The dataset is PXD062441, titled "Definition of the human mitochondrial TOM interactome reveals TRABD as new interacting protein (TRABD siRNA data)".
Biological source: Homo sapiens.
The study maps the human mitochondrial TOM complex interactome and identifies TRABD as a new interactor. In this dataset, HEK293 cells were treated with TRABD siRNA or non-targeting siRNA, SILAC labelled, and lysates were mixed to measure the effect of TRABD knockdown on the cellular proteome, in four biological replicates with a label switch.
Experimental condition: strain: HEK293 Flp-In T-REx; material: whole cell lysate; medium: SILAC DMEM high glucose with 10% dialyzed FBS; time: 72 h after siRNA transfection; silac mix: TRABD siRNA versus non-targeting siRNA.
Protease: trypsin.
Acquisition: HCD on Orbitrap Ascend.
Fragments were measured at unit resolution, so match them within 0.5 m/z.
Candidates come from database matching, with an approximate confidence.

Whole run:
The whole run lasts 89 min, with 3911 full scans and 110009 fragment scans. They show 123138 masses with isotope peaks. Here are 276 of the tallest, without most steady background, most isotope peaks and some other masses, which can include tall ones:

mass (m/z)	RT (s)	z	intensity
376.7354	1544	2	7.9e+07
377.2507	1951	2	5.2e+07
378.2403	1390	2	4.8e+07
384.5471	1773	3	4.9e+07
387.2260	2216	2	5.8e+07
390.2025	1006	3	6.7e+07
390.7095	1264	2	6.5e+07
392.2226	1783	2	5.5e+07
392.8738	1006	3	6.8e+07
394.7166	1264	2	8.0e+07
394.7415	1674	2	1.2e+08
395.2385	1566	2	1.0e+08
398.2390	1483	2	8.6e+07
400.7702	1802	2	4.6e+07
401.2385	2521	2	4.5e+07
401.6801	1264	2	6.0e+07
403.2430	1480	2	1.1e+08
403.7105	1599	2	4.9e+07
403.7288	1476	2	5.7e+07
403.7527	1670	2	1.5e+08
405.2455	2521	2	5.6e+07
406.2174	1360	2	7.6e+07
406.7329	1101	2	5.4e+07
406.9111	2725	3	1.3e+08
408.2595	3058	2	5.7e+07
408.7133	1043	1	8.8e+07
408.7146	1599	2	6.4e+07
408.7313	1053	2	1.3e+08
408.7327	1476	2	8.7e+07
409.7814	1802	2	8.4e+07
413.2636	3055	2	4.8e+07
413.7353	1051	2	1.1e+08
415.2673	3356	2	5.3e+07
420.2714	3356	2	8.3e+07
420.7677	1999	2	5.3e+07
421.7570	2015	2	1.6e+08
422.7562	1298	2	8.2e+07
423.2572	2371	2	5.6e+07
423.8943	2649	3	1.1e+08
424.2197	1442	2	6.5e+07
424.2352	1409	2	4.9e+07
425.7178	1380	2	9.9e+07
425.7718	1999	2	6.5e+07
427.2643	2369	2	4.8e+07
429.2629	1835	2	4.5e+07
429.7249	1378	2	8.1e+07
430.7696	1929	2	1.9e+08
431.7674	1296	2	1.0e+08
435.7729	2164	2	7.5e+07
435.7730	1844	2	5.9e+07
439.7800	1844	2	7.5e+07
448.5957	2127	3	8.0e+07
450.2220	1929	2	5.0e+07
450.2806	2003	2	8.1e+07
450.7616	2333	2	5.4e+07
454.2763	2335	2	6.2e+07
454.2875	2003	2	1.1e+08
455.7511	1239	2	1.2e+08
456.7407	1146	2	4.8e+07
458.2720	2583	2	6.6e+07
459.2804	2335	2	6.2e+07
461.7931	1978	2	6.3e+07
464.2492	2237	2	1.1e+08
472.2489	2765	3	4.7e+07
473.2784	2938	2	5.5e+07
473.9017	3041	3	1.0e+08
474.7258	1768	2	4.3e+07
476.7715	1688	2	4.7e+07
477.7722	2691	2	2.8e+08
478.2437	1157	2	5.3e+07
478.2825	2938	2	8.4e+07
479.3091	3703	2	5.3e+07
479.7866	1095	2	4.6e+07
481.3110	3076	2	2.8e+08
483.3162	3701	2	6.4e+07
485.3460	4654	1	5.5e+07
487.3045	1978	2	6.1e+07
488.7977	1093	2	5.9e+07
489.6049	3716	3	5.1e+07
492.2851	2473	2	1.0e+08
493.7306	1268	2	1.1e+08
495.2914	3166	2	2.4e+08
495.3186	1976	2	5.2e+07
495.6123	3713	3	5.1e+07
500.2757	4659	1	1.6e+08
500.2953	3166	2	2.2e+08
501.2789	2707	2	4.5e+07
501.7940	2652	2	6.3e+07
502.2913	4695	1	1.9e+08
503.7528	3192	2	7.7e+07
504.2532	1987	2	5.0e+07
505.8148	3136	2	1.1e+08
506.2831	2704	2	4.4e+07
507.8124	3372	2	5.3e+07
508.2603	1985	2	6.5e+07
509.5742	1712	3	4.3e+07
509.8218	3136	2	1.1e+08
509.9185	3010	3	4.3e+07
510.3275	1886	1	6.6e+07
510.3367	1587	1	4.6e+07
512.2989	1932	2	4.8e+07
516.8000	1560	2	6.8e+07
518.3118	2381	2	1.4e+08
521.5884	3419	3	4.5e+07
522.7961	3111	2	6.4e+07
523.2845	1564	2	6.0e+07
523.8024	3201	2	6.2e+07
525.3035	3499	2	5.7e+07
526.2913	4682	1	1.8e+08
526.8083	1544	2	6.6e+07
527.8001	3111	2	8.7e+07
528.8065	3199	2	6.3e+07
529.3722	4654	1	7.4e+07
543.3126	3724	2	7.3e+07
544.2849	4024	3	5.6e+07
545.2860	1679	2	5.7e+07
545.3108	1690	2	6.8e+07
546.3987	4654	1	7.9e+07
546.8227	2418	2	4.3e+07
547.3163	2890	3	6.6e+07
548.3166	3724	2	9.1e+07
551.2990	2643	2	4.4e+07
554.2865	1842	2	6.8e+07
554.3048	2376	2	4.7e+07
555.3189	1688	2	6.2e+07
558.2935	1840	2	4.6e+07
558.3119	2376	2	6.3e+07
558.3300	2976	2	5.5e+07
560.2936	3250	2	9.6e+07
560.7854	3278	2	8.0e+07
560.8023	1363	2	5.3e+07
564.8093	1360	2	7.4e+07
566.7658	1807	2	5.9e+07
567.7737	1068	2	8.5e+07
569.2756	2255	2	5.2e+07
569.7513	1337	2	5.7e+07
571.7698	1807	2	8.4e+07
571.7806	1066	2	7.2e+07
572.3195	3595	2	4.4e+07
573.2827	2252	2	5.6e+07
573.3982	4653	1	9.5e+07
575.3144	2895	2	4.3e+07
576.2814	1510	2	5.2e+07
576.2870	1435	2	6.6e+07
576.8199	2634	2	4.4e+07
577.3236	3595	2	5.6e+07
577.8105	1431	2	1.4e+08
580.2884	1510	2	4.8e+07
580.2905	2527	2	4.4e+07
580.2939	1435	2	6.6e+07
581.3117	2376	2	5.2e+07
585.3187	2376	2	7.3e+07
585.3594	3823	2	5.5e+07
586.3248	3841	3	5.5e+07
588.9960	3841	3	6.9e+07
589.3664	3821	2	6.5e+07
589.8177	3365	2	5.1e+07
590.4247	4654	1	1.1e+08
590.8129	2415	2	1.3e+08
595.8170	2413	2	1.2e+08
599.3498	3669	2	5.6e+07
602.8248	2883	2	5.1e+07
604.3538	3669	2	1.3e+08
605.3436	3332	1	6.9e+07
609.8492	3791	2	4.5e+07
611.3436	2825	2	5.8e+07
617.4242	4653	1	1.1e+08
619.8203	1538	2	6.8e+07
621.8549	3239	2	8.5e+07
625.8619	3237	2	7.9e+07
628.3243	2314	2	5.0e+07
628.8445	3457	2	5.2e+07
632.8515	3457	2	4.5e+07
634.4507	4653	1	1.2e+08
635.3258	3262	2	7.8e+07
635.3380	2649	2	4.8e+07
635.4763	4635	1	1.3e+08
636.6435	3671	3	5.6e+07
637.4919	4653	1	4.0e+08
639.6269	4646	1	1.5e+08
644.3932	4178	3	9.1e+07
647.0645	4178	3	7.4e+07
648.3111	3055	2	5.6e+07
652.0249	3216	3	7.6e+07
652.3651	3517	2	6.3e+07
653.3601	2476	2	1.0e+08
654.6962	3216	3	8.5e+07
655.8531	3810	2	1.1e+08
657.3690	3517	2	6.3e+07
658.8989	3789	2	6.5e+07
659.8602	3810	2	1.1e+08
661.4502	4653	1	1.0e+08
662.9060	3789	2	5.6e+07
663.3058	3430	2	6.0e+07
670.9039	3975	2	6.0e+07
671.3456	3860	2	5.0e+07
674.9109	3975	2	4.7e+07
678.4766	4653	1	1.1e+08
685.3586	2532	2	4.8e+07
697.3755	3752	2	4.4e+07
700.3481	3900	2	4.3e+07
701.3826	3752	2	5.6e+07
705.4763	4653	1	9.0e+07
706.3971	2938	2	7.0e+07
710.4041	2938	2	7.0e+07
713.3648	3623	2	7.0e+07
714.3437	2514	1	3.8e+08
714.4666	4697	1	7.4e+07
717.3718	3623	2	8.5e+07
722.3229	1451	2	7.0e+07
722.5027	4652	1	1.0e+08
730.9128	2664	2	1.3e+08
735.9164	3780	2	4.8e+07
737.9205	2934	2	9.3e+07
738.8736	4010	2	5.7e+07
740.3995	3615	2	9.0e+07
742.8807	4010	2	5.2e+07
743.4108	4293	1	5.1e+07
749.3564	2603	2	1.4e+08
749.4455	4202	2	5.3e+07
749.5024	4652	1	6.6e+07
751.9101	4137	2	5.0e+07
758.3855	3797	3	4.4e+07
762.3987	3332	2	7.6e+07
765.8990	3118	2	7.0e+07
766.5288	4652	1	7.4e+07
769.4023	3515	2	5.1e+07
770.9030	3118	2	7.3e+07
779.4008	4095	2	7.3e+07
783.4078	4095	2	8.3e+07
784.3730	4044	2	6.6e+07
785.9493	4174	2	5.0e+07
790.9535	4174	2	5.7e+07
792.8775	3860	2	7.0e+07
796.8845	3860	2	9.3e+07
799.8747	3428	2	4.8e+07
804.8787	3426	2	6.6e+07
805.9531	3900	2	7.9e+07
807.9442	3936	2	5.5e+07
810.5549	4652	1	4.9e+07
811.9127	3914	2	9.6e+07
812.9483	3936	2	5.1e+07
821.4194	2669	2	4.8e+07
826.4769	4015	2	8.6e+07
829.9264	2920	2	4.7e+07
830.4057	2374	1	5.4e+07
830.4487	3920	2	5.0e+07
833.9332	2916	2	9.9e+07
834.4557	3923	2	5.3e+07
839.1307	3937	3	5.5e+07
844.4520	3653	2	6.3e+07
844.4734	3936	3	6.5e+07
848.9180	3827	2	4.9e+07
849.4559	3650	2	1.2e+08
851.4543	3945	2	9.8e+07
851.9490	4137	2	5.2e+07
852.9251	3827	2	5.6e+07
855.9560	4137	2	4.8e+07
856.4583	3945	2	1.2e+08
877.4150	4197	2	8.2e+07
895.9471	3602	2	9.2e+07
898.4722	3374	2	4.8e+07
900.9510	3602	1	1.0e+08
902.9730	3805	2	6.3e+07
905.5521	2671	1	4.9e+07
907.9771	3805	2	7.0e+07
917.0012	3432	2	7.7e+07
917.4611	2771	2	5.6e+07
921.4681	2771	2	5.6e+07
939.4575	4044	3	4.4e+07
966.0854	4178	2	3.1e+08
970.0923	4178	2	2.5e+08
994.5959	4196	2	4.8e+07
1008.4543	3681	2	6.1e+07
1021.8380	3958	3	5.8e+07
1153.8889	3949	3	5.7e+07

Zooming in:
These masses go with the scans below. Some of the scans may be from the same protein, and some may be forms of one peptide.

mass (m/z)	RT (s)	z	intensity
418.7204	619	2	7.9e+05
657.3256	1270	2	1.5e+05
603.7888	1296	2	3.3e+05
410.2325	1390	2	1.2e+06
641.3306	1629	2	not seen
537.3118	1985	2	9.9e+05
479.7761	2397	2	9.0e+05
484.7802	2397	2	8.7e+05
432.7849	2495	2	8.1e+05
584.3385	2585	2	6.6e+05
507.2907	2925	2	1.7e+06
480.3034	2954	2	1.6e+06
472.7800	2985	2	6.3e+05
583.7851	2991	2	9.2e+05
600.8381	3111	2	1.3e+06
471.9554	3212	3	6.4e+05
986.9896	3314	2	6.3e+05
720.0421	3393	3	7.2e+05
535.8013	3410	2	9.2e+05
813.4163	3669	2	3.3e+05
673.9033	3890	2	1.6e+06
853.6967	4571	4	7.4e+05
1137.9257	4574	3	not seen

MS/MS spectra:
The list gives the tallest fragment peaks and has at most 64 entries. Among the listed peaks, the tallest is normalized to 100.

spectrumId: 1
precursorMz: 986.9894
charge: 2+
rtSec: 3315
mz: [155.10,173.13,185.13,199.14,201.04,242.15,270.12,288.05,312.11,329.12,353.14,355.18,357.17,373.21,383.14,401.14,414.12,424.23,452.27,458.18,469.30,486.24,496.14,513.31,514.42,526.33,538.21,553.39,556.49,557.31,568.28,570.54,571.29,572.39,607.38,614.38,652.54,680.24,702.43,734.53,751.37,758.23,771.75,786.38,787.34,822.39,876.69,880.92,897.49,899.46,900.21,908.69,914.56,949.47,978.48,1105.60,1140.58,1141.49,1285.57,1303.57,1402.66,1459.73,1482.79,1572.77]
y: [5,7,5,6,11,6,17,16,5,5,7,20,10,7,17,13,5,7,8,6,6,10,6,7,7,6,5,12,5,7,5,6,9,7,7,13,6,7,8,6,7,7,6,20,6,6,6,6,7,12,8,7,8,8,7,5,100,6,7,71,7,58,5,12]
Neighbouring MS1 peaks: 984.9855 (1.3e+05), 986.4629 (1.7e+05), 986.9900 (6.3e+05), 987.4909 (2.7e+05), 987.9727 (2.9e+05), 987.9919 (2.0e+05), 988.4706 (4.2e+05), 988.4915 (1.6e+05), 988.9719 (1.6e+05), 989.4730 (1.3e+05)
Fragment ions:
| m/z | ion |
|---|---|
| 155.10 | y1 +K[Label:13C(6)15N(2)] |
| 242.15 | y2 +S |
| 355.18 | y3 +I |
| 614.38 | y5 +C[Carbamidomethyl]V |
| 786.38 | y7 +GD |
| 914.56 | y8 +Q |
| 1140.58 | y10 +PE |
| 1303.57 | y11 +Y |
| 1402.66 | y12 +V |
| 1459.73 | y13 +G |
| 1572.77 | y14 +I |
| 201.04 | b2 +AE |
| 288.05 | b3 +S |
| 401.14 | b4 +L |
| 514.42 | b5 +I |
| 571.29 | b6 +G |
| 897.49 | y8-17 |
| 1285.57 | y11-18 |
| 270.12 | b3-18 |
| 383.14 | b4-18 |
| 496.14 | b5-18 |
| 553.39 | b6-18 |
| 173.13 | a2 |
| 373.21 | a4 |
| 486.24 | a5 |
| 787.34 | y7 13C |
| 1141.49 | y10 13C |
Proposed sequence: AESLIGVYPEQGDC[Carbamidomethyl]VISK[Label:13C(6)15N(2)] - 99%
From: Structural maintenance of chromosomes protein 1A (SMC1A, Q14683)

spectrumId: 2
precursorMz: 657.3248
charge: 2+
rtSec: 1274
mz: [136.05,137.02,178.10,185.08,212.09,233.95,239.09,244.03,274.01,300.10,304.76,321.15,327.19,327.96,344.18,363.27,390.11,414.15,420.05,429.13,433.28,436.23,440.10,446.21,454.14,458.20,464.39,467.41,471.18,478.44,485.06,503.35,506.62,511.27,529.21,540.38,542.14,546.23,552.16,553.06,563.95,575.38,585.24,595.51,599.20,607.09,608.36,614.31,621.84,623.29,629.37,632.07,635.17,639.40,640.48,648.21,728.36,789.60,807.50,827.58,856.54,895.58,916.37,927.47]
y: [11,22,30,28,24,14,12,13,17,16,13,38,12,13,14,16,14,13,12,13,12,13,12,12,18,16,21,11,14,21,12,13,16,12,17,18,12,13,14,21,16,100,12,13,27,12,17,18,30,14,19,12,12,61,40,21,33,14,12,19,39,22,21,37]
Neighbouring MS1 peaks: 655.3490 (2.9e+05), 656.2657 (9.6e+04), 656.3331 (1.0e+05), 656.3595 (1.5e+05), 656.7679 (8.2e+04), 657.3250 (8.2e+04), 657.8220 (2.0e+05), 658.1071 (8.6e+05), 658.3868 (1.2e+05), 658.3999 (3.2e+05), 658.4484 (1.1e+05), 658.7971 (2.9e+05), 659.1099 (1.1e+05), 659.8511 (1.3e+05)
Fragment ions:
| m/z | ion |
|---|---|
| 185.08 | y1 +R[Label:13C(6)15N(4)] |
| 321.15 | y2 +K[Label:13C(6)15N(2)] |
| 436.23 | y3 +D |
| 599.20 | y4 +Y |
| 728.36 | y5 +E |
| 856.54 | y6 +Q |
| 927.47 | y7 +A |
| 464.39 | y7(2+) |
| 585.24 | y9(2+) +EL |
| 274.01 | b3 +SGE |
| 458.20 | b5 +LA |
| 440.10 | b5-18 |
| 648.21 | p-18(2+) |
| 136.05 | Imm-Y |
Proposed sequence: SGELAQEYDK[Label:13C(6)15N(2)]R[Label:13C(6)15N(4)] - 99%
From: Structural maintenance of chromosomes protein 1A (SMC1A, Q14683)

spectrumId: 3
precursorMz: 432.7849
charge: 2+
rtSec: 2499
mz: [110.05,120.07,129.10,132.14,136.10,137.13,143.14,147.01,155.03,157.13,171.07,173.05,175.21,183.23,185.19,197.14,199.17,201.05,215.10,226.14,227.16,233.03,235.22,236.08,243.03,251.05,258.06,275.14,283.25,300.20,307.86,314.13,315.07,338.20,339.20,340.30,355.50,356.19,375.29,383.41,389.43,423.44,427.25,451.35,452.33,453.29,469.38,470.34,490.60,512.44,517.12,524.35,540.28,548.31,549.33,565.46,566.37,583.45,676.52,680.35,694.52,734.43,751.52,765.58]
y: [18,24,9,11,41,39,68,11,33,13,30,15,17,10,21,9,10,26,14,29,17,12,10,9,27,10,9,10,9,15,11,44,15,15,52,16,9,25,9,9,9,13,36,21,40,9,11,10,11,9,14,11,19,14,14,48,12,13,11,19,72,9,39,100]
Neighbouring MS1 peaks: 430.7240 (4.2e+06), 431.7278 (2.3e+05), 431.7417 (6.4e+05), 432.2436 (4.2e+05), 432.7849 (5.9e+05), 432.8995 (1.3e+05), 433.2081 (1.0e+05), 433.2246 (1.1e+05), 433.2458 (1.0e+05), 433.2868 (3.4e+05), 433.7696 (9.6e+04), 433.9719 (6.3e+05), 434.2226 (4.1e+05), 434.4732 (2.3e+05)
Fragment ions:
| m/z | ion |
|---|---|
| 155.03 | y1 +K[Label:13C(6)15N(2)] |
| 226.14 | y2 +A |
| 339.20 | y3 +L |
| 452.33 | y4 +L |
| 565.46 | y5 +L |
| 283.25 | y5(2+) |
| 694.52 | y6 +E |
| 765.58 | y7 +A |
| 383.41 | y7(2+) |
| 171.07 | b2 +VA |
| 300.20 | b3 +E |
| 143.14 | a2 |
| 453.29 | y4 13C |
| 566.37 | y5 13C |
Proposed sequence: VAELLLAK[Label:13C(6)15N(2)] - 99%
From: Queuosine 5'-phosphate N-glycosylase/hydrolase (QNG1, Q5T6V5)

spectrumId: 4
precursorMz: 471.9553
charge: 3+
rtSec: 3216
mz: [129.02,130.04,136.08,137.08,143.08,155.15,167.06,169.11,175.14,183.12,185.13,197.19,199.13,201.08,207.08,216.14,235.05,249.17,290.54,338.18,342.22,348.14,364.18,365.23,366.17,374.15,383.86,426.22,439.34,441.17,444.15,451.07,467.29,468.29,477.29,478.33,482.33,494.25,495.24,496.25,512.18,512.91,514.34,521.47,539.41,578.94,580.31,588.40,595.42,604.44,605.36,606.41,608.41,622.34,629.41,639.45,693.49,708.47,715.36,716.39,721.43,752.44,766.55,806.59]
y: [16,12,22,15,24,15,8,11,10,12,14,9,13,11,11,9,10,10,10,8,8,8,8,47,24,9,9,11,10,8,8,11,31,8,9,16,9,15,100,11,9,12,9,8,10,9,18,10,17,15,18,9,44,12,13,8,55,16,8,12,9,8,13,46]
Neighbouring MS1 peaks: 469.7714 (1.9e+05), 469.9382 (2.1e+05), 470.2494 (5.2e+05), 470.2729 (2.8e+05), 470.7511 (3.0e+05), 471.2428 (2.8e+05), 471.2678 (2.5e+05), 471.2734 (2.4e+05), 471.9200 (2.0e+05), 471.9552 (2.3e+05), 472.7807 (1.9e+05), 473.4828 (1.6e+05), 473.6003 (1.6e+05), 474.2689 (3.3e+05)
Fragment ions:
| m/z | ion |
|---|---|
| 155.15 | y1 +K[Label:13C(6)15N(2)] |
| 365.23 | y3 +PI |
| 478.33 | y4 +L |
| 606.41 | y5 +Q |
| 693.49 | y6 +S |
| 806.59 | y7 +L |
| 495.24 | b4 |
| 608.41 | b5 +I |
| 721.43 | b6 +L |
| 588.40 | y5-18 |
| 477.29 | b4-18 |
| 467.29 | a4 |
| 338.18 | a3 or y6-18(2+) |
| 496.25 | b4 13C |
Proposed sequence: R[Label:13C(6)15N(4)]AQEILSQLPIK[Label:13C(6)15N(2)] - 99%
From: Glutaredoxin-1 (GLRX, P35754)

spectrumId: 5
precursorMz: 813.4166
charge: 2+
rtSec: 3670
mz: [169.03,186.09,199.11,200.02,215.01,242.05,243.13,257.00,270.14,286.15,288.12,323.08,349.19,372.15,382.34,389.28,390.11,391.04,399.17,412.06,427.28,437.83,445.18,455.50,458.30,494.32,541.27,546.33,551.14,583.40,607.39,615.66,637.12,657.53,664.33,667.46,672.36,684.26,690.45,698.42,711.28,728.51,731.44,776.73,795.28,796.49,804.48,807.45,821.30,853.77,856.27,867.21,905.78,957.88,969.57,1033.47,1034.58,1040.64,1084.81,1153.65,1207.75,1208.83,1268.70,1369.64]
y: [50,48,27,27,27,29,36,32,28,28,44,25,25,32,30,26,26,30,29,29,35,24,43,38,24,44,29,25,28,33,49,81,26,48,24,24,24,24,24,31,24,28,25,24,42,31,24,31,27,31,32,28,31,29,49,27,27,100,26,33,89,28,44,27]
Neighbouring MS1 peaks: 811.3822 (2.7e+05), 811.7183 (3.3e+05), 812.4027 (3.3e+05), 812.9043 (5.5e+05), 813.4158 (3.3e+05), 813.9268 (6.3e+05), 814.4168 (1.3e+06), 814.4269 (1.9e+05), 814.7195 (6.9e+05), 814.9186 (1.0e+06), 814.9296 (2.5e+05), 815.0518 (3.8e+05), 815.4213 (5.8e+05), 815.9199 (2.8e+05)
Fragment ions:
| m/z | ion |
|---|---|
| 286.15 | y2 +MK[Label:13C(6)15N(2)] |
| 399.17 | y3 +I |
| 728.51 | y6 +AEE |
| 856.27 | y7 +Q |
| 969.57 | y8 +I |
| 1040.64 | y9 +A |
| 1153.65 | y10 +I |
| 1268.70 | y11 +D |
| 1369.64 | y12 +T |
| 186.09 | b2 +GQ |
| 169.03 | b2-17 |
| 657.53 | y5 or b7 |
| 804.48 | p-18(2+) |
Proposed sequence: GQATDIAIQAEEIMK[Label:13C(6)15N(2)] - 99%
From: ATP-dependent Clp protease proteolytic subunit, mitochondrial (CLPP, Q16740)

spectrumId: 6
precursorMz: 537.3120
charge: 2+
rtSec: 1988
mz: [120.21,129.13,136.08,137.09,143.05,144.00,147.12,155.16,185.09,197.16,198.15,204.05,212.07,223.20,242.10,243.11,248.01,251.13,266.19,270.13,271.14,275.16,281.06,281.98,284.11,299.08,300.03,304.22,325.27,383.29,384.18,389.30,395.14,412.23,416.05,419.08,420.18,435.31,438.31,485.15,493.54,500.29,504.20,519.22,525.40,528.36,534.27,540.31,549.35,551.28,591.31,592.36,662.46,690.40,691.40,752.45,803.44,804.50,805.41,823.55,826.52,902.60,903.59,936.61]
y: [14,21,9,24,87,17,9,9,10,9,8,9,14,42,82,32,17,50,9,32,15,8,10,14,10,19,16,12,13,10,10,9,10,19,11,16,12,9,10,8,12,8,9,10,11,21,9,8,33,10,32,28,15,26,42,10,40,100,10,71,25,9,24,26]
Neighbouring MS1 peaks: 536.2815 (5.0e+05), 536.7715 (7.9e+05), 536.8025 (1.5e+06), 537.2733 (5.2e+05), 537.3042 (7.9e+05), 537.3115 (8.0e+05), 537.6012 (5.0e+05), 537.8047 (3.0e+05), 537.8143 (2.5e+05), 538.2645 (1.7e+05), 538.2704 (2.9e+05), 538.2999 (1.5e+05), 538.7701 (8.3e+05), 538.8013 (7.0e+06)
Fragment ions:
| m/z | ion |
|---|---|
| 155.16 | y1 +K[Label:13C(6)15N(2)] |
| 284.11 | y2 +E |
| 412.23 | y3 +Q |
| 525.40 | y4 +L |
| 752.45 | y6 +LN |
| 823.55 | y7 +A |
| 936.61 | y8 +L |
| 251.13 | b2 +HL |
| 435.31 | b4 +AL |
| 549.35 | b5 +N |
| 662.46 | b6 +L |
| 266.19 | y2-18 |
| 304.22 | b3-18 |
| 223.20 | a2 |
| 528.36 | p-18(2+) |
Proposed sequence: HLALNLQEK[Label:13C(6)15N(2)] - 99%
From: Structural maintenance of chromosomes protein 1A (SMC1A, Q14683)

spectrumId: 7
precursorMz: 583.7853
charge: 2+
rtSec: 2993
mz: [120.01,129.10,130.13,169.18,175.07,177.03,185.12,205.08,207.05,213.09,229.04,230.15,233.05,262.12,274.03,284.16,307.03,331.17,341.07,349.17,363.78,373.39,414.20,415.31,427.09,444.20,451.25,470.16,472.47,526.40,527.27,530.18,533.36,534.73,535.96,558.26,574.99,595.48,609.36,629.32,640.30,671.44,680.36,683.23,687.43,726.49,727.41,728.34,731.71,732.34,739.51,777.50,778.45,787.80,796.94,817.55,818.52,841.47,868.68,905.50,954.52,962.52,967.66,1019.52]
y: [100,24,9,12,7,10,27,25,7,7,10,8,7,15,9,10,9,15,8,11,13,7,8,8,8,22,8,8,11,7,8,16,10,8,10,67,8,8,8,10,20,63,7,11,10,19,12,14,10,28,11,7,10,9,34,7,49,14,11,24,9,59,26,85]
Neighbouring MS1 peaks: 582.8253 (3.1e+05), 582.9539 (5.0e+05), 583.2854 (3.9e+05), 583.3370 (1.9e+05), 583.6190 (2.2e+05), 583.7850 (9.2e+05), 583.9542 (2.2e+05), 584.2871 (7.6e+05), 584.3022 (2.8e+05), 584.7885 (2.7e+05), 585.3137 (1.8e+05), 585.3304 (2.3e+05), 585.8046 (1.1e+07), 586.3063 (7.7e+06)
Fragment ions:
| m/z | ion |
|---|---|
| 185.12 | y1 +R[Label:13C(6)15N(4)] |
| 284.16 | y2 +V |
| 444.20 | y3 +C[Carbamidomethyl] |
| 558.26 | y4 +N |
| 671.44 | y5 +L |
| 818.52 | y6 +F |
| 905.50 | y7 +S |
| 962.52 | y8 +G |
| 1019.52 | y9 +G |
| 205.08 | b2 +FG |
| 262.12 | b3 +G |
| 349.17 | b4 +S |
| 609.36 | b6 +FL |
| 427.09 | y3-17 |
| 331.17 | b4-18 |
| 177.03 | a2 |
| 574.99 | p-18(2+) |
Proposed sequence: FGGSFLNC[Carbamidomethyl]VR[Label:13C(6)15N(4)] - 99%
From: Queuosine 5'-phosphate N-glycosylase/hydrolase (QNG1, Q5T6V5)

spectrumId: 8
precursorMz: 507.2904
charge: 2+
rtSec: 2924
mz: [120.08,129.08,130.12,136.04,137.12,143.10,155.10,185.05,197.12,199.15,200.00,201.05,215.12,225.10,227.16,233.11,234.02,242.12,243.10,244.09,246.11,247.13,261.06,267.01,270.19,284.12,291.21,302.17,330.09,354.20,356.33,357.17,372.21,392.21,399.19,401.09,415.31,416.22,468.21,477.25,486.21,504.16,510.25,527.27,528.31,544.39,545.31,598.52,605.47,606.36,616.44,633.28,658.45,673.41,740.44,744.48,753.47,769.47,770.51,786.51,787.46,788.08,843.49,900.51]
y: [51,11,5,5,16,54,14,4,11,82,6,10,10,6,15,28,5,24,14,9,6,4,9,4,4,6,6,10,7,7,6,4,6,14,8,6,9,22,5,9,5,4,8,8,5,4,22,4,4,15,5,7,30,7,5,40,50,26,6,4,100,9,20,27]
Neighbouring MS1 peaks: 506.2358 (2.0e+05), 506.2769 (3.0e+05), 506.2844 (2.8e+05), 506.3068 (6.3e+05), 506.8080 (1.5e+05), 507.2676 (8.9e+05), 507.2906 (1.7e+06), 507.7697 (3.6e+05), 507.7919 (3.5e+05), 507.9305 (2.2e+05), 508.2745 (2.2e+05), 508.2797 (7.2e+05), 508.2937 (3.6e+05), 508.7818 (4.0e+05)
Fragment ions:
| m/z | ion |
|---|---|
| 155.10 | y1 +K[Label:13C(6)15N(2)] |
| 302.17 | y2 +F |
| 416.22 | y3 +N |
| 545.31 | y4 +E |
| 658.45 | y5 +I |
| 787.46 | y6 +E |
| 900.51 | y7 +I |
| 227.16 | b2 +LI |
| 356.33 | b3 +E |
| 137.12 | y1-18 |
| 284.12 | y2-18 |
| 399.19 | y3-17 |
| 527.27 | y4-18 |
| 769.47 | y6-18 |
| 199.15 | a2 |
| 120.08 | Imm-F |
| 770.51 | y6-18 13C |
Proposed sequence: LIEIENFK[Label:13C(6)15N(2)] - 99%
From: Structural maintenance of chromosomes protein 1A (SMC1A, Q14683)

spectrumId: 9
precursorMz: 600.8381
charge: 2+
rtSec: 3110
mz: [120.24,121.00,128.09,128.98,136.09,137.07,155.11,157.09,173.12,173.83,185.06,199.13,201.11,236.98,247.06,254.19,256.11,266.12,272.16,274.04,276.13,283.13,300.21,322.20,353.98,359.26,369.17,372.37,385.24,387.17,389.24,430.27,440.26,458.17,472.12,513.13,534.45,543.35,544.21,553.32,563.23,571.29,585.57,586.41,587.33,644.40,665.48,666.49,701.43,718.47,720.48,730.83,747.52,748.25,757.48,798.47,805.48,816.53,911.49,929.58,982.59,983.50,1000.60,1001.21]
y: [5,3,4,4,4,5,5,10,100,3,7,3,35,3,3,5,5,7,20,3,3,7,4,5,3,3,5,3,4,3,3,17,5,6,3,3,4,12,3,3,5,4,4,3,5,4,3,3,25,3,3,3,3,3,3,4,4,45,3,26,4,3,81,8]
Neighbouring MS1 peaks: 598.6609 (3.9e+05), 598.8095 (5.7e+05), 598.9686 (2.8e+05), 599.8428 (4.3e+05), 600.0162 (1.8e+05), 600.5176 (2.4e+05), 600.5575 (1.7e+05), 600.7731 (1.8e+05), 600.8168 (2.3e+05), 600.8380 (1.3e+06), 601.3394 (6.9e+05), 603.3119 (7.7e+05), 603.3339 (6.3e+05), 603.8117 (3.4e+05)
Fragment ions:
| m/z | ion |
|---|---|
| 155.11 | y1 +K[Label:13C(6)15N(2)] |
| 283.13 | y2 +Q |
| 430.27 | y3 +F |
| 543.35 | y4 +L |
| 644.40 | y5 +T |
| 701.43 | y6 +G |
| 816.53 | y7 +D |
| 929.58 | y8 +L |
| 1000.60 | y9 +A |
| 201.11 | b2 +TV |
| 272.16 | b3 +A |
| 385.24 | b4 +L |
| 798.47 | y7-18 |
| 911.49 | y8-18 |
| 982.59 | y9-18 |
| 254.19 | b3-18 |
| 173.12 | a2 |
| 120.24 | Imm-F |
| 544.21 | y4 13C |
Proposed sequence: TVALDGTLFQK[Label:13C(6)15N(2)] - 99%
From: Structural maintenance of chromosomes protein 1A (SMC1A, Q14683)

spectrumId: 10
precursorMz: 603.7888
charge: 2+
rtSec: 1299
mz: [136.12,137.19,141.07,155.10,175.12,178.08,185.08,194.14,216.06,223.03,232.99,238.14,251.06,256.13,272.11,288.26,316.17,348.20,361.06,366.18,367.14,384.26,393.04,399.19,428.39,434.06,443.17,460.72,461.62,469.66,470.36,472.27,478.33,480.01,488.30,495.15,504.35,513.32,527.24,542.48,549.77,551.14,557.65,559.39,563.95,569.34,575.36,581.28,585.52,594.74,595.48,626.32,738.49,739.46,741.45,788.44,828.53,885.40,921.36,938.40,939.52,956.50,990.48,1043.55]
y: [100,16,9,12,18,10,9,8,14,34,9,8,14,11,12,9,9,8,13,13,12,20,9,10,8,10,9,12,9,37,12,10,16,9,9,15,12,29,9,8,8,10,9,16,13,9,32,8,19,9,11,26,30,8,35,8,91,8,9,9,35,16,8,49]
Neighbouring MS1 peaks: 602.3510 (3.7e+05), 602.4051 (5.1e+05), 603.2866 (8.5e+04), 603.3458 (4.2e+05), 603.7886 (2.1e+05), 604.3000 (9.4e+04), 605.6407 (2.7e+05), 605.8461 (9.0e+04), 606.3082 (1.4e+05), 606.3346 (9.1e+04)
Fragment ions:
| m/z | ion |
|---|---|
| 155.10 | y1 +K[Label:13C(6)15N(2)] |
| 256.13 | y2 +T |
| 384.26 | y3 +Q |
| 513.32 | y4 +E |
| 626.32 | y5 +L |
| 741.45 | y6 +D |
| 828.53 | y7 +S |
| 956.50 | y8 +Q |
| 1043.55 | y9 +S |
| 251.06 | b2 +YS |
| 581.28 | b5 +QSD |
| 238.14 | y2-18 |
| 939.52 | y8-17 |
| 223.03 | a2 |
| 594.74 | p-18(2+) |
Proposed sequence: YSQSDLEQTK[Label:13C(6)15N(2)] - 99%
From: Structural maintenance of chromosomes protein 1A (SMC1A, Q14683)

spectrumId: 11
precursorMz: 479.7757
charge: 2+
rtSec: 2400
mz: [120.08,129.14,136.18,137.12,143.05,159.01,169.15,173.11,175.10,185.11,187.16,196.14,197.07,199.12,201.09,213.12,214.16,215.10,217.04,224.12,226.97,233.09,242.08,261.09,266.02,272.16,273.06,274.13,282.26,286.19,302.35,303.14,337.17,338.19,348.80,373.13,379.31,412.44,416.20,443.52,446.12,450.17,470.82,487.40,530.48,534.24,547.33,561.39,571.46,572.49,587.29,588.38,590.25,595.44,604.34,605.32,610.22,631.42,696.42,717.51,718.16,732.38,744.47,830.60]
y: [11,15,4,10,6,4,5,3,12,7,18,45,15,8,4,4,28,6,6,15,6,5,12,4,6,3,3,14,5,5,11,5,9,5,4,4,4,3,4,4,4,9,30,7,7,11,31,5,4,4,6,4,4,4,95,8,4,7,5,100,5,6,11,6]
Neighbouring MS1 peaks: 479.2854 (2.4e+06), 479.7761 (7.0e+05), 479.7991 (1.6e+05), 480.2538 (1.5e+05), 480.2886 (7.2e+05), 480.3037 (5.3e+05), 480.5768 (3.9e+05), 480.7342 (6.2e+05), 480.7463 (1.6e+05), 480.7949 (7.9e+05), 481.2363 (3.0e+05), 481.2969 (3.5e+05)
Fragment ions:
| m/z | ion |
|---|---|
| 175.10 | y1 +R |
| 450.17 | y3 +FQ |
| 547.33 | y4 +P |
| 274.13 | y4(2+) |
| 604.34 | y5 +G |
| 717.51 | y6 +I |
| 830.60 | y7 +I |
| 242.08 | b2 +QI |
| 412.44 | b4 +IG |
| 286.19 | y2-17 |
| 587.29 | y5-17 |
| 224.12 | b2-18 |
| 337.17 | b3-18 |
| 214.16 | a2 |
| 470.82 | p-18(2+) |
| 120.08 | Imm-F |
| 605.32 | y5 13C |
Proposed sequence: QIIGPFQR - 99%
From: Structural maintenance of chromosomes protein 1A (SMC1A, Q14683)

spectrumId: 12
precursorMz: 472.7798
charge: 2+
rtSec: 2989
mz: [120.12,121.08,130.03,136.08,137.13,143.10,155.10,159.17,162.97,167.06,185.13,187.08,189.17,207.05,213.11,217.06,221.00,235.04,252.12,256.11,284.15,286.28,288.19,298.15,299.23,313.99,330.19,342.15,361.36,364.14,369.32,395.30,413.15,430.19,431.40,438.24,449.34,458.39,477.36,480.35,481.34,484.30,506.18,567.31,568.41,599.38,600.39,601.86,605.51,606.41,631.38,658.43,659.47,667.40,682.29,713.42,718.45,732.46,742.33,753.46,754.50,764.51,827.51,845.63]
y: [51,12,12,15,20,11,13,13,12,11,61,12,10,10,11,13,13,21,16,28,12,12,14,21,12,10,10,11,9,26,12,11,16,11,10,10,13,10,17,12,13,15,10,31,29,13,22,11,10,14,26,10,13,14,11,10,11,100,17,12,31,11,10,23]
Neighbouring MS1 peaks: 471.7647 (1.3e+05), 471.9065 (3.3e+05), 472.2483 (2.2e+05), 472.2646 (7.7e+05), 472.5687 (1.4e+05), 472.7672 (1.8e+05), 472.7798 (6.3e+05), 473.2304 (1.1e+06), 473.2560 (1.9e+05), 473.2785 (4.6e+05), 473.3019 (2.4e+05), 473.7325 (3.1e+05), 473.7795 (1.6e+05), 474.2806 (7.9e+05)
Fragment ions:
| m/z | ion |
|---|---|
| 155.10 | y1 +K[Label:13C(6)15N(2)] |
| 256.11 | y2 +T |
| 369.32 | y3 +L |
| 484.30 | y4 +D |
| 631.38 | y5 +F |
| 732.46 | y6 +T |
| 845.63 | y7 +L |
| 213.11 | b2 +VL |
| 137.13 | y1-18 |
| 827.51 | y7-18 |
| 185.13 | a2 |
| 286.28 | a3 |
| 120.12 | Imm-F |
Proposed sequence: VLTFDLTK[Label:13C(6)15N(2)] - 99%
From: Structural maintenance of chromosomes protein 1A (SMC1A, Q14683)

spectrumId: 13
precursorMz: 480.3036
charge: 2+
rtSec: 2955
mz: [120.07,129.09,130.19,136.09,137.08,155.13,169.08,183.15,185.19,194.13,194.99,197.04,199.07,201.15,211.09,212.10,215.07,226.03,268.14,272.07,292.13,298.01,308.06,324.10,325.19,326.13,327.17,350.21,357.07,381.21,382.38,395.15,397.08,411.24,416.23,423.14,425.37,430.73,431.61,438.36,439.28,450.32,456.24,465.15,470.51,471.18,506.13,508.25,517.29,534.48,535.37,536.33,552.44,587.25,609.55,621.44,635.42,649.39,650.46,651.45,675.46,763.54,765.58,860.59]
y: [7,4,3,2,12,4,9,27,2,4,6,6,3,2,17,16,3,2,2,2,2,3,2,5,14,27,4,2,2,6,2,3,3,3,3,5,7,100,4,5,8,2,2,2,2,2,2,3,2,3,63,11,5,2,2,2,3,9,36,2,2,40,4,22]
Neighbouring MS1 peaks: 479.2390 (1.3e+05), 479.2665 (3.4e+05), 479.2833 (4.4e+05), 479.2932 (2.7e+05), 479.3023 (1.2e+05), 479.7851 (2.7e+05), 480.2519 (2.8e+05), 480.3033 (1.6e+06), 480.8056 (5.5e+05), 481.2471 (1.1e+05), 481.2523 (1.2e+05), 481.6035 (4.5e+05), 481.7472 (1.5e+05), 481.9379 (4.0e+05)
Fragment ions:
| m/z | ion |
|---|---|
| 155.13 | y1 +K[Label:13C(6)15N(2)] |
| 325.19 | y3 +IG |
| 438.36 | y4 +L |
| 535.37 | y5 +P |
| 650.46 | y6 +D |
| 326.13 | y6(2+) |
| 763.54 | y7 +L |
| 860.59 | y8 +P |
| 430.73 | y8(2+) |
| 425.37 | b4 |
| 635.42 | b6 +PL |
| 137.08 | y1-18 |
| 194.13 | y2-18 |
| 292.13 | b3-18 |
| 169.08 | a2 |
| 536.33 | y5 13C |
| 651.45 | y6 13C |
Proposed sequence: VPLDPLIGK[Label:13C(6)15N(2)] - 99%
From: Cytosolic Fe-S cluster assembly factor NUBP1 (NUBP1, P53384)

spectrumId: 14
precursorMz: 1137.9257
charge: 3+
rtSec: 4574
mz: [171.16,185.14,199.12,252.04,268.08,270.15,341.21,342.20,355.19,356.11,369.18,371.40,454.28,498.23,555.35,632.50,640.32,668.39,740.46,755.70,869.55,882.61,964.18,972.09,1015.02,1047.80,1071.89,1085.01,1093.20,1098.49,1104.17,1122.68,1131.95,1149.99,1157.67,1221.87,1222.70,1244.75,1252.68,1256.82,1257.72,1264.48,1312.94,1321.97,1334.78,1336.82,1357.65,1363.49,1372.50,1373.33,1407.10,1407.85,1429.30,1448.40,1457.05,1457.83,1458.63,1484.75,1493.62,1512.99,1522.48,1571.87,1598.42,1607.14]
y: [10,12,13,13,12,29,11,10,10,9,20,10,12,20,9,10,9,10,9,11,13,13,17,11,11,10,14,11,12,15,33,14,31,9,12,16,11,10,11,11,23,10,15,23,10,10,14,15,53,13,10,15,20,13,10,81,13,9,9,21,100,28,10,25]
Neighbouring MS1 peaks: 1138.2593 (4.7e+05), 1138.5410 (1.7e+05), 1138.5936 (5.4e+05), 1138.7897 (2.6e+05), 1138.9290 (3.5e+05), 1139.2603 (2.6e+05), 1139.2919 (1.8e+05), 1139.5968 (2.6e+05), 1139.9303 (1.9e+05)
Fragment ions:
| m/z | ion |
|---|---|
| 185.14 | y1 +R[Label:13C(6)15N(4)] |
| 740.46 | y6 |
| 869.55 | y7 +E |
| 1334.78 | y11 |
| 964.18 | y16(2+) |
| 1093.20 | y18(2+) +EE |
| 1157.67 | y19(2+) +E |
| 1257.72 | y21(2+) +AE |
| 1372.50 | y23(2+) +TE |
| 1429.30 | y24(2+) +L |
| 1522.48 | y26(2+) +EG |
| 1571.87 | y27(2+) +V |
| 1071.89 | y28(3+) +A |
| 1104.17 | y29(3+) +P |
| 199.12 | b2 +TP |
| 270.15 | b3 +A |
| 369.18 | b4 +V |
| 555.35 | b6 +EG |
| 668.39 | b7 +L |
| 1098.49 | b11 |
| 1336.82 | b24(2+) |
| 1598.42 | y28-18(2+) |
| 252.04 | b3-18 |
| 171.16 | a2 |
| 341.21 | a4 |
| 640.32 | a7 |
| 498.23 | b5 or y4 |
| 1457.83 | b26(2+) or y25(2+) |
| 1131.95 | p-18(3+) |
Proposed sequence: TPAVEGLTEAEEEELR[Label:13C(6)15N(4)]AELTK[Label:13C(6)15N(2)]VEEEIVTLR[Label:13C(6)15N(4)] - 99%
From: Tumor protein D54 (TPD52L2, O43399)

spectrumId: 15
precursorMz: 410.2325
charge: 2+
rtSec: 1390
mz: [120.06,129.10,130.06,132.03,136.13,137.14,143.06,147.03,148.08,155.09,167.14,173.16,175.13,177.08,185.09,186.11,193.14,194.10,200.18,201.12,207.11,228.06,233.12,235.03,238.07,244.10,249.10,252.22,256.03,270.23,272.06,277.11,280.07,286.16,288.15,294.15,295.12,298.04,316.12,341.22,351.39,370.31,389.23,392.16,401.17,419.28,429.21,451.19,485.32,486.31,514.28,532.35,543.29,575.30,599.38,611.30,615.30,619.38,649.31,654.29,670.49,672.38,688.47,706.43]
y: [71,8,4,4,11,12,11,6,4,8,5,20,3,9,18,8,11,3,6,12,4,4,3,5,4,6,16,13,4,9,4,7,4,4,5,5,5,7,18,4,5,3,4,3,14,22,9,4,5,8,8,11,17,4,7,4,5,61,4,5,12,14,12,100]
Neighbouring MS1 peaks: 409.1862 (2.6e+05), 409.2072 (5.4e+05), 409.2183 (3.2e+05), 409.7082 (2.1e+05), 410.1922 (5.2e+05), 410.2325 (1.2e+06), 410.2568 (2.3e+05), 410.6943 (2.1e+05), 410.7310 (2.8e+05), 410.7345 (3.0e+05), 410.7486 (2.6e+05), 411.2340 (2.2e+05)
Fragment ions:
| m/z | ion |
|---|---|
| 185.09 | y1 +R[Label:13C(6)15N(4)] |
| 419.28 | y3 +YA |
| 532.35 | y4 +I |
| 619.38 | y5 +S |
| 706.43 | y6 +S |
| 201.12 | b2 +IS |
| 288.15 | b3 +S |
| 167.14 | y1-18 |
| 270.23 | b3-18 |
| 173.16 | a2 |
| 136.13 | Imm-Y |
Proposed sequence: ISSIYAR[Label:13C(6)15N(4)] - 99%
From: Structural maintenance of chromosomes protein 1A (SMC1A, Q14683)

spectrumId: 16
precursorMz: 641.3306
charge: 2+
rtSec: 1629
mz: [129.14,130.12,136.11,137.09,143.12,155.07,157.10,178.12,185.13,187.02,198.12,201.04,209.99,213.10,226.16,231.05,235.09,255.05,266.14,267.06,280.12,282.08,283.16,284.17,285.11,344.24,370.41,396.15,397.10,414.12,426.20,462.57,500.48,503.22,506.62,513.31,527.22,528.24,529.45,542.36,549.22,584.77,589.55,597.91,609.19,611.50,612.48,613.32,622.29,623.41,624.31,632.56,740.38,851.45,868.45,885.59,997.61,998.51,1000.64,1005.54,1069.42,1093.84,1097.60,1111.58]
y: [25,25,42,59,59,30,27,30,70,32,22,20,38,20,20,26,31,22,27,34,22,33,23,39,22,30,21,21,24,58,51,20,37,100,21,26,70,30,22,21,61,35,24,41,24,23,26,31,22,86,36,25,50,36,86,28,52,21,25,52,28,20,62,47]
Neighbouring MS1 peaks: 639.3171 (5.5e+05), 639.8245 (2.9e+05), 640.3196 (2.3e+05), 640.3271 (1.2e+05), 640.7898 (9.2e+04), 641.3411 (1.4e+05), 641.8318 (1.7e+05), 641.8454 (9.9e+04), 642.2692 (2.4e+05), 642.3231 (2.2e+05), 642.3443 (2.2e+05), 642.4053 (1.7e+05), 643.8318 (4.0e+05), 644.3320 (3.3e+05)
Fragment ions:
| m/z | ion |
|---|---|
| 155.07 | y1 +K[Label:13C(6)15N(2)] |
| 284.17 | y2 +E |
| 397.10 | y3 +I |
| 868.45 | y7 |
| 1005.54 | y8 +H |
| 503.22 | y8(2+) |
| 584.77 | y9(2+) +Y |
| 414.12 | b3 +LYH |
| 885.59 | b7 |
| 137.09 | y1-18 |
| 266.14 | y2-18 |
| 396.15 | b3-18 |
| 632.56 | p-18(2+) |
| 136.11 | Imm-Y |
Proposed sequence: LYHNEVEIEK[Label:13C(6)15N(2)] - 99%
From: Structural maintenance of chromosomes protein 1A (SMC1A, Q14683)

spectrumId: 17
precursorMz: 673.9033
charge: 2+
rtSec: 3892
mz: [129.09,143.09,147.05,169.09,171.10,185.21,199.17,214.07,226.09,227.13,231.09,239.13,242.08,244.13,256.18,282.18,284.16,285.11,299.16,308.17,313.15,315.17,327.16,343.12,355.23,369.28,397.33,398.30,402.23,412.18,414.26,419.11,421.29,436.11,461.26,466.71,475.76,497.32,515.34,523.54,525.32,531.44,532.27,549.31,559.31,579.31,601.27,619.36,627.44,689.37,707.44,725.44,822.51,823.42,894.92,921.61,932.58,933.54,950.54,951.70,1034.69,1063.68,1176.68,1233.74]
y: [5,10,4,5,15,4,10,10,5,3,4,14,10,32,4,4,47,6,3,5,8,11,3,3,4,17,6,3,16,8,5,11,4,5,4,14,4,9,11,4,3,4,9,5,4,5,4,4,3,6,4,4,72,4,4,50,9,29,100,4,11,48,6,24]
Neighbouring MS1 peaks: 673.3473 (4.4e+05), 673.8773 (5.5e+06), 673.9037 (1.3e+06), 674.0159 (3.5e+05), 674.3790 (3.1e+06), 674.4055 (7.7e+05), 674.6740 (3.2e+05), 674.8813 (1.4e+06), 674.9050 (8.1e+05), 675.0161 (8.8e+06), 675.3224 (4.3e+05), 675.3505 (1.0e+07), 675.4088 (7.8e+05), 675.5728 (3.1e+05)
Fragment ions:
| m/z | ion |
|---|---|
| 185.21 | y1 +R[Label:13C(6)15N(4)] |
| 497.32 | y4 +LAQ |
| 725.44 | y6 +LD |
| 921.61 | y8 +PV |
| 461.26 | y8(2+) |
| 143.09 | b2 +AA |
| 214.07 | b3 +A |
| 707.44 | y6-18 |
| 822.51 | a9 |
| 1034.69 | y9 or b11 |
Proposed sequence: AAAVLPVLDLAQR[Label:13C(6)15N(4)] - 65%
From: NADH dehydrogenase [ubiquinone] flavoprotein 2, mitochondrial (NDUFV2, P19404), if the peptide is right

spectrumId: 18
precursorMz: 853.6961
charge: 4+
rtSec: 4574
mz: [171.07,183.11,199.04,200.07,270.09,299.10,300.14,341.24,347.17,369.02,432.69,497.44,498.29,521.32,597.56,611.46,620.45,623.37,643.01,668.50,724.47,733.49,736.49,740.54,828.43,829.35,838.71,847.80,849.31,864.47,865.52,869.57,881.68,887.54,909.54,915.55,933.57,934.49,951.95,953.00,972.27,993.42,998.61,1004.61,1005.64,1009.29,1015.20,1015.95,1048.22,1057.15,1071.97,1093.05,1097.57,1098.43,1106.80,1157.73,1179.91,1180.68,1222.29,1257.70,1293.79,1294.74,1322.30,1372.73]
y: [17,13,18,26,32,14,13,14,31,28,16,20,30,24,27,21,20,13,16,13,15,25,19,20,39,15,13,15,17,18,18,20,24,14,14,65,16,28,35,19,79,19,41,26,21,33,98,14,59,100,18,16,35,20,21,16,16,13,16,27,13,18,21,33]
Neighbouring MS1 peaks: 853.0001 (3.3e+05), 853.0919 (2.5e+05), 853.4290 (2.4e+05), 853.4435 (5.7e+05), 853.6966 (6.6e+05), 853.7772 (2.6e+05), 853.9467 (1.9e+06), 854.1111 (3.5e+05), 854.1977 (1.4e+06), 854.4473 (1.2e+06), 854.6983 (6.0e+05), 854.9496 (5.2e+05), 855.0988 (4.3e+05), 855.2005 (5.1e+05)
The same neutral mass as scan 14, at another charge and at about the same time. The peaks in common include that scan's b4, y6, y7, y18(2+), y19(2+), y21(2+), y23(2+) and y28(3+).
Fragment ions:
| m/z | ion |
|---|---|
| 200.07 | y3(2+) +TLR[Label:13C(6)15N(4)] |
| 611.46 | y5 +IV |
| 740.54 | y6 +E |
| 869.57 | y7 +E |
| 998.61 | y8 +E |
| 1097.57 | y9 +V |
| 724.47 | y12(2+) +LTK[Label:13C(6)15N(2)] |
| 1093.05 | y18(2+) |
| 1157.73 | y19(2+) +E |
| 1222.29 | y20(2+) +E |
| 1257.70 | y21(2+) +A |
| 1322.30 | y22(2+) +E |
| 1372.73 | y23(2+) +T |
| 915.55 | y23(3+) |
| 1015.20 | y26(3+) +EGL |
| 1048.22 | y27(3+) +V |
| 1071.97 | y28(3+) +A |
| 199.04 | b2 +TP |
| 270.09 | b3 +A |
| 369.02 | b4 +V |
| 171.07 | a2 |
| 498.29 | y4 or b5 |
| 909.54 | b17-18(2+) or y23-18(3+) |
| 972.27 | y25(3+) or b26(3+) |
| 849.31 | p-18(4+) |
Proposed sequence: TPAVEGLTEAEEEELR[Label:13C(6)15N(4)]AELTK[Label:13C(6)15N(2)]VEEEIVTLR[Label:13C(6)15N(4)] - 99%
From: Tumor protein D54 (TPD52L2, O43399)

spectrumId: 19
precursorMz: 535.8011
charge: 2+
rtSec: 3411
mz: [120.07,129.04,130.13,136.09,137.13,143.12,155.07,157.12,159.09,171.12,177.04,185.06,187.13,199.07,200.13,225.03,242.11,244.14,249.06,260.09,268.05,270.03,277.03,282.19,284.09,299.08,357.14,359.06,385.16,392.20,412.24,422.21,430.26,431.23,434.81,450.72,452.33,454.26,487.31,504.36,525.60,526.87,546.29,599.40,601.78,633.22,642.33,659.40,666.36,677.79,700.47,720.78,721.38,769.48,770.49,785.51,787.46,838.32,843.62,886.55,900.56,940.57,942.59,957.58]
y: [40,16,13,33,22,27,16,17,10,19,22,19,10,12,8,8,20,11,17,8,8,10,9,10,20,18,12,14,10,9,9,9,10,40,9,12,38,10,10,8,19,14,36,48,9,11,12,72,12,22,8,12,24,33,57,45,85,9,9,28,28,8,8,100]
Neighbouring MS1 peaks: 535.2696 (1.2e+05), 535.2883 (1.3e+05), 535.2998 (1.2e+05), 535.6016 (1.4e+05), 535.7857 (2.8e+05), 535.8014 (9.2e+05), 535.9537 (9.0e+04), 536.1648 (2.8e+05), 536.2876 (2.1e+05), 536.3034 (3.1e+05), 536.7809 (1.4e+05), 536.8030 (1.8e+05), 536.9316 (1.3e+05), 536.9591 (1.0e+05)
Fragment ions:
| m/z | ion |
|---|---|
| 155.07 | y1 +K[Label:13C(6)15N(2)] |
| 431.23 | y3 +FE |
| 546.29 | y4 +D |
| 659.40 | y5 +L |
| 787.46 | y6 +Q |
| 900.56 | y7 +I |
| 957.58 | y8 +G |
| 171.12 | b2 +LG |
| 412.24 | b4 +IQ |
| 642.33 | y5-17 |
| 769.48 | b7-18 |
| 143.12 | a2 |
| 284.09 | y2 or b3 |
| 526.87 | p-18(2+) |
| 120.07 | Imm-F |
Proposed sequence: LGIQLDFEK[Label:13C(6)15N(2)] - 99%
From: Structural maintenance of chromosomes protein 1A (SMC1A, Q14683)

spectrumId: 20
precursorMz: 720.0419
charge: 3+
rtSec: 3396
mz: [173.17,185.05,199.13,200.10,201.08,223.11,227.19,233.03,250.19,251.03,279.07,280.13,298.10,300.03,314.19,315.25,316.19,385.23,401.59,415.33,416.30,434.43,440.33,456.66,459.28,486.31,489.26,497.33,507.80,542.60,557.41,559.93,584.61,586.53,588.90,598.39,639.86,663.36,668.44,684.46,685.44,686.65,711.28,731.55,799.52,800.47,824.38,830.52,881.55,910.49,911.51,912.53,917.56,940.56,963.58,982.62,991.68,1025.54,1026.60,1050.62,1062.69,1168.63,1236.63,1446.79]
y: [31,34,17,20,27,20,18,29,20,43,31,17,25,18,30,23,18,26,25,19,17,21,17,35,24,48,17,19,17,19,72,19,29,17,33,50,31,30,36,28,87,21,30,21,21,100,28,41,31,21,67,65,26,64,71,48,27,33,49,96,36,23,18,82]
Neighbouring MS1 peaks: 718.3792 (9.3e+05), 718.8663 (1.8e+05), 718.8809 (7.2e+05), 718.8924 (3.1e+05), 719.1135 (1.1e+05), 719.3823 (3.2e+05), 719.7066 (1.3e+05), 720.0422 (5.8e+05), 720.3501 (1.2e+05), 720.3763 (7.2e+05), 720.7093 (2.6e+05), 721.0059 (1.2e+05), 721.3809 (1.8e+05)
Fragment ions:
| m/z | ion |
|---|---|
| 185.05 | y1 +R[Label:13C(6)15N(4)] |
| 385.23 | y3 +SL |
| 486.31 | y4 +T |
| 557.41 | y5 +A |
| 685.44 | y6 +Q |
| 800.47 | y7 +D |
| 963.58 | y8 +Y |
| 1050.62 | y9 +S |
| 1236.63 | y11 +SV |
| 1446.79 | y13 +PL |
| 940.56 | y17(2+) |
| 279.07 | b2 +YD |
| 598.39 | b11(2+) |
| 668.44 | y6-17 |
| 251.03 | a2 |
| 684.46 | a6 |
Proposed sequence: YDPSLK[Label:13C(6)15N(2)]PLSVSYDQATSLR[Label:13C(6)15N(4)] - 99%
From: Carbonic anhydrase 2 (CA2, P00918)

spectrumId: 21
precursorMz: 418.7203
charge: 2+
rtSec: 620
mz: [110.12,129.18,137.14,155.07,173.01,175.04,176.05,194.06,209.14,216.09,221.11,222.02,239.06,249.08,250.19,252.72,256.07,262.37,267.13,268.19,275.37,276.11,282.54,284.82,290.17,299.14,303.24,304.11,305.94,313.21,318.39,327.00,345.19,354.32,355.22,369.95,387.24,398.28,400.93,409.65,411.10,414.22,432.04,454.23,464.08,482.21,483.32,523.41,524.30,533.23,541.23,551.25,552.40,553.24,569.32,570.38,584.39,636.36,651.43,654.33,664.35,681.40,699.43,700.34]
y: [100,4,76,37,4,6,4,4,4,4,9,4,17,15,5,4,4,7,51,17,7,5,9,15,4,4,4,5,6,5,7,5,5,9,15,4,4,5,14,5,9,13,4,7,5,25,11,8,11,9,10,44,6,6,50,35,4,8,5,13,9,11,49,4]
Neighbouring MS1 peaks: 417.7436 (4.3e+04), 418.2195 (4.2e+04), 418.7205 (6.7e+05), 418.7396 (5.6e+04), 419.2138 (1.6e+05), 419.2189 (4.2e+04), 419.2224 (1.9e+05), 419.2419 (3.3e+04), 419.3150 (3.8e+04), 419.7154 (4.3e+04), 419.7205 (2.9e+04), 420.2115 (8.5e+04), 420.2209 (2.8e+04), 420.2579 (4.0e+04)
Fragment ions:
| m/z | ion |
|---|---|
| 155.07 | y1 +K[Label:13C(6)15N(2)] |
| 268.19 | y2 +I |
| 355.22 | y3 +S |
| 483.32 | y5 +GA |
| 570.38 | y6 +S |
| 699.43 | y7 +E |
| 267.13 | b2 +HE |
| 411.10 | b4 +SG |
| 482.21 | b5 +A |
| 569.32 | b6 +S |
| 137.14 | y1-18 |
| 681.40 | y7-18 |
| 249.08 | b2-18 |
| 551.25 | b6-18 |
| 664.35 | b7-18 |
| 239.06 | a2 |
| 454.23 | a5 |
| 541.23 | a6 |
| 654.33 | a7 |
| 700.34 | y7 13C |
Proposed sequence: HESGASIK[Label:13C(6)15N(2)] - 99%
From: Heterogeneous nuclear ribonucleoprotein K (HNRNPK, P61978)

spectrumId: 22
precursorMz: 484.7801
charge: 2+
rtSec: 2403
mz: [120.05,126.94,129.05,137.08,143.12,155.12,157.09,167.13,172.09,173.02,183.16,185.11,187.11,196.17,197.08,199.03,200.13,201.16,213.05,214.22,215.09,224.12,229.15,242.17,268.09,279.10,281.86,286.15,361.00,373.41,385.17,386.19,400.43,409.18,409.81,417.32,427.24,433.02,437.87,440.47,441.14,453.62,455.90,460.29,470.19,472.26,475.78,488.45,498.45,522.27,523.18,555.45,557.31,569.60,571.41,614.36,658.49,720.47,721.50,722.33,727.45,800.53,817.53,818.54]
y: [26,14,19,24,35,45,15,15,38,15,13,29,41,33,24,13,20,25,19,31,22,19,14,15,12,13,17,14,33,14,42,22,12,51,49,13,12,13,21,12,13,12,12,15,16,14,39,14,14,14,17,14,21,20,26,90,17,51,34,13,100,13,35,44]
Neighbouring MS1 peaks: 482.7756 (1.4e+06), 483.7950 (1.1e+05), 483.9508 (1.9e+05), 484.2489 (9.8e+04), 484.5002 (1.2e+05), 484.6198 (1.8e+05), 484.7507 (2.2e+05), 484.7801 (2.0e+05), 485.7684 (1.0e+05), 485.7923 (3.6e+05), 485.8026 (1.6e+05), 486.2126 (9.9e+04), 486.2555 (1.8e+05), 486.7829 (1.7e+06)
Relative to scan 11, this peptide measures about 10.01 Da heavier. The peaks in common include scan 11's b2. Moved by the same mass: that scan's y1 to 185.11, y3 to 460.29, y4 to 557.31, y5 to 614.36, y6 to 727.45.
Fragment ions:
| m/z | ion |
|---|---|
| 185.11 | y1 +R[Label:13C(6)15N(4)] |
| 460.29 | y3 +FQ |
| 557.31 | y4 +P |
| 614.36 | y5 +G |
| 727.45 | y6 +I |
| 242.17 | b2 +QI |
| 167.13 | y1-18 |
| 224.12 | b2-18 |
| 214.22 | a2 |
| 475.78 | p-18(2+) |
| 120.05 | Imm-F |
Proposed sequence: QIIGPFQR[Label:13C(6)15N(4)] - 99%
From: Structural maintenance of chromosomes protein 1A (SMC1A, Q14683)

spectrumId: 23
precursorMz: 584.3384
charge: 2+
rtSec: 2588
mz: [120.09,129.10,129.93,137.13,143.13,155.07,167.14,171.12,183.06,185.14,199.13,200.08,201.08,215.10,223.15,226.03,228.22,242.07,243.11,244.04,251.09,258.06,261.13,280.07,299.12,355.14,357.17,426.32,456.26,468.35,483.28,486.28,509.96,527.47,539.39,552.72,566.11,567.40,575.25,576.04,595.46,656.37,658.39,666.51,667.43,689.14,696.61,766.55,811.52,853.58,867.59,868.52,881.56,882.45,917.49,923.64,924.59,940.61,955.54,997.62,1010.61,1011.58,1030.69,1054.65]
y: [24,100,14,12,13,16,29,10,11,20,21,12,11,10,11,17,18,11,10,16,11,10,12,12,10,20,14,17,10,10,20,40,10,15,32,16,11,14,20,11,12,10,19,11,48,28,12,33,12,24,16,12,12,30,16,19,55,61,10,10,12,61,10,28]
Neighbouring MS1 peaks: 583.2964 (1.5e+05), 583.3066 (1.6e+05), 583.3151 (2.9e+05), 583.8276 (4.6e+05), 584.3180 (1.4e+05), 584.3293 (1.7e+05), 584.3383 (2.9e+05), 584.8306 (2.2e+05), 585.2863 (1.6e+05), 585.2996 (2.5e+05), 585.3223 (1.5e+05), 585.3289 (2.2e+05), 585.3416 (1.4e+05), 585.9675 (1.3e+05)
Fragment ions:
| m/z | ion |
|---|---|
| 185.14 | y1 +R[Label:13C(6)15N(4)] |
| 355.14 | y3 +GL |
| 426.32 | y4 +A |
| 539.39 | y5 +L |
| 667.43 | y6 +Q |
| 766.55 | y7 +V |
| 853.58 | y8 +S |
| 940.61 | y9 +S |
| 1054.65 | y10 +N |
| 228.22 | b2 +LN |
| 167.14 | y1-18 |
| 483.28 | b5-18 |
| 575.25 | p-18(2+) |
Proposed sequence: LNSSVQLAGLR[Label:13C(6)15N(4)] - 99%
From: Armadillo repeat-containing X-linked protein 3 (ARMCX3, Q9UH62)

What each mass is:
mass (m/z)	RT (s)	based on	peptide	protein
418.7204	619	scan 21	HESGASIK[Label:13C(6)15N(2)]	HNRNPK
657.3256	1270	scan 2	SGELAQEYDK[Label:13C(6)15N(2)]R[Label:13C(6)15N(4)]	SMC1A
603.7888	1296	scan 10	YSQSDLEQTK[Label:13C(6)15N(2)]	SMC1A
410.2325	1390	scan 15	ISSIYAR[Label:13C(6)15N(4)]	SMC1A
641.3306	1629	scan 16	LYHNEVEIEK[Label:13C(6)15N(2)]	SMC1A
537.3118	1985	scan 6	HLALNLQEK[Label:13C(6)15N(2)]	SMC1A
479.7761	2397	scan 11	QIIGPFQR	SMC1A
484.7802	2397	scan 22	QIIGPFQR[Label:13C(6)15N(4)]	SMC1A
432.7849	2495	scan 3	VAELLLAK[Label:13C(6)15N(2)]	QNG1
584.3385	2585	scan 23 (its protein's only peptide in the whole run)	LNSSVQLAGLR[Label:13C(6)15N(4)]	ARMCX3 (rests on one peptide)
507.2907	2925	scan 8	LIEIENFK[Label:13C(6)15N(2)]	SMC1A
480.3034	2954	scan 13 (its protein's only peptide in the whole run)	VPLDPLIGK[Label:13C(6)15N(2)]	NUBP1 (rests on one peptide)
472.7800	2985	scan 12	VLTFDLTK[Label:13C(6)15N(2)]	SMC1A
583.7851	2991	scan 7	FGGSFLNC[Carbamidomethyl]VR[Label:13C(6)15N(4)]	QNG1
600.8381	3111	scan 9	TVALDGTLFQK[Label:13C(6)15N(2)]	SMC1A
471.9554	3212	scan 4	R[Label:13C(6)15N(4)]AQEILSQLPIK[Label:13C(6)15N(2)]	GLRX
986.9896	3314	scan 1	AESLIGVYPEQGDC[Carbamidomethyl]VISK[Label:13C(6)15N(2)]	SMC1A
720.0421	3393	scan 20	YDPSLK[Label:13C(6)15N(2)]PLSVSYDQATSLR[Label:13C(6)15N(4)]	CA2
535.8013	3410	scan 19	LGIQLDFEK[Label:13C(6)15N(2)]	SMC1A
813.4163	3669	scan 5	GQATDIAIQAEEIMK[Label:13C(6)15N(2)]	CLPP
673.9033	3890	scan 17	AAAVLPVLDLAQR[Label:13C(6)15N(4)] (uncertain)	NDUFV2, if the peptide is right
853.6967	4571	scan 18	TPAVEGLTEAEEEELR[Label:13C(6)15N(4)]AELTK[Label:13C(6)15N(2)]VEEEIVTLR[Label:13C(6)15N(4)]	TPD52L2
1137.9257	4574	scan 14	TPAVEGLTEAEEEELR[Label:13C(6)15N(4)]AELTK[Label:13C(6)15N(2)]VEEEIVTLR[Label:13C(6)15N(4)]	TPD52L2

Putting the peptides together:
- Scans 1, 2, 6, 8, 9, 10, 11, 12, 15, 16, 19 and 22: 11 peptides of Structural maintenance of chromosomes protein 1A (SMC1A, Q14683). These scans cover residues 6-13, 19-26, 161-171, 228-237, 638-648, 714-723, 726-734, 817-825, 969-975 and 1197-1222 of its 1233 residues.
- Scans 3 and 7: 2 peptides of Queuosine 5'-phosphate N-glycosylase/hydrolase (QNG1, Q5T6V5). These scans cover residues 31-38 and 163-172 of its 341 residues.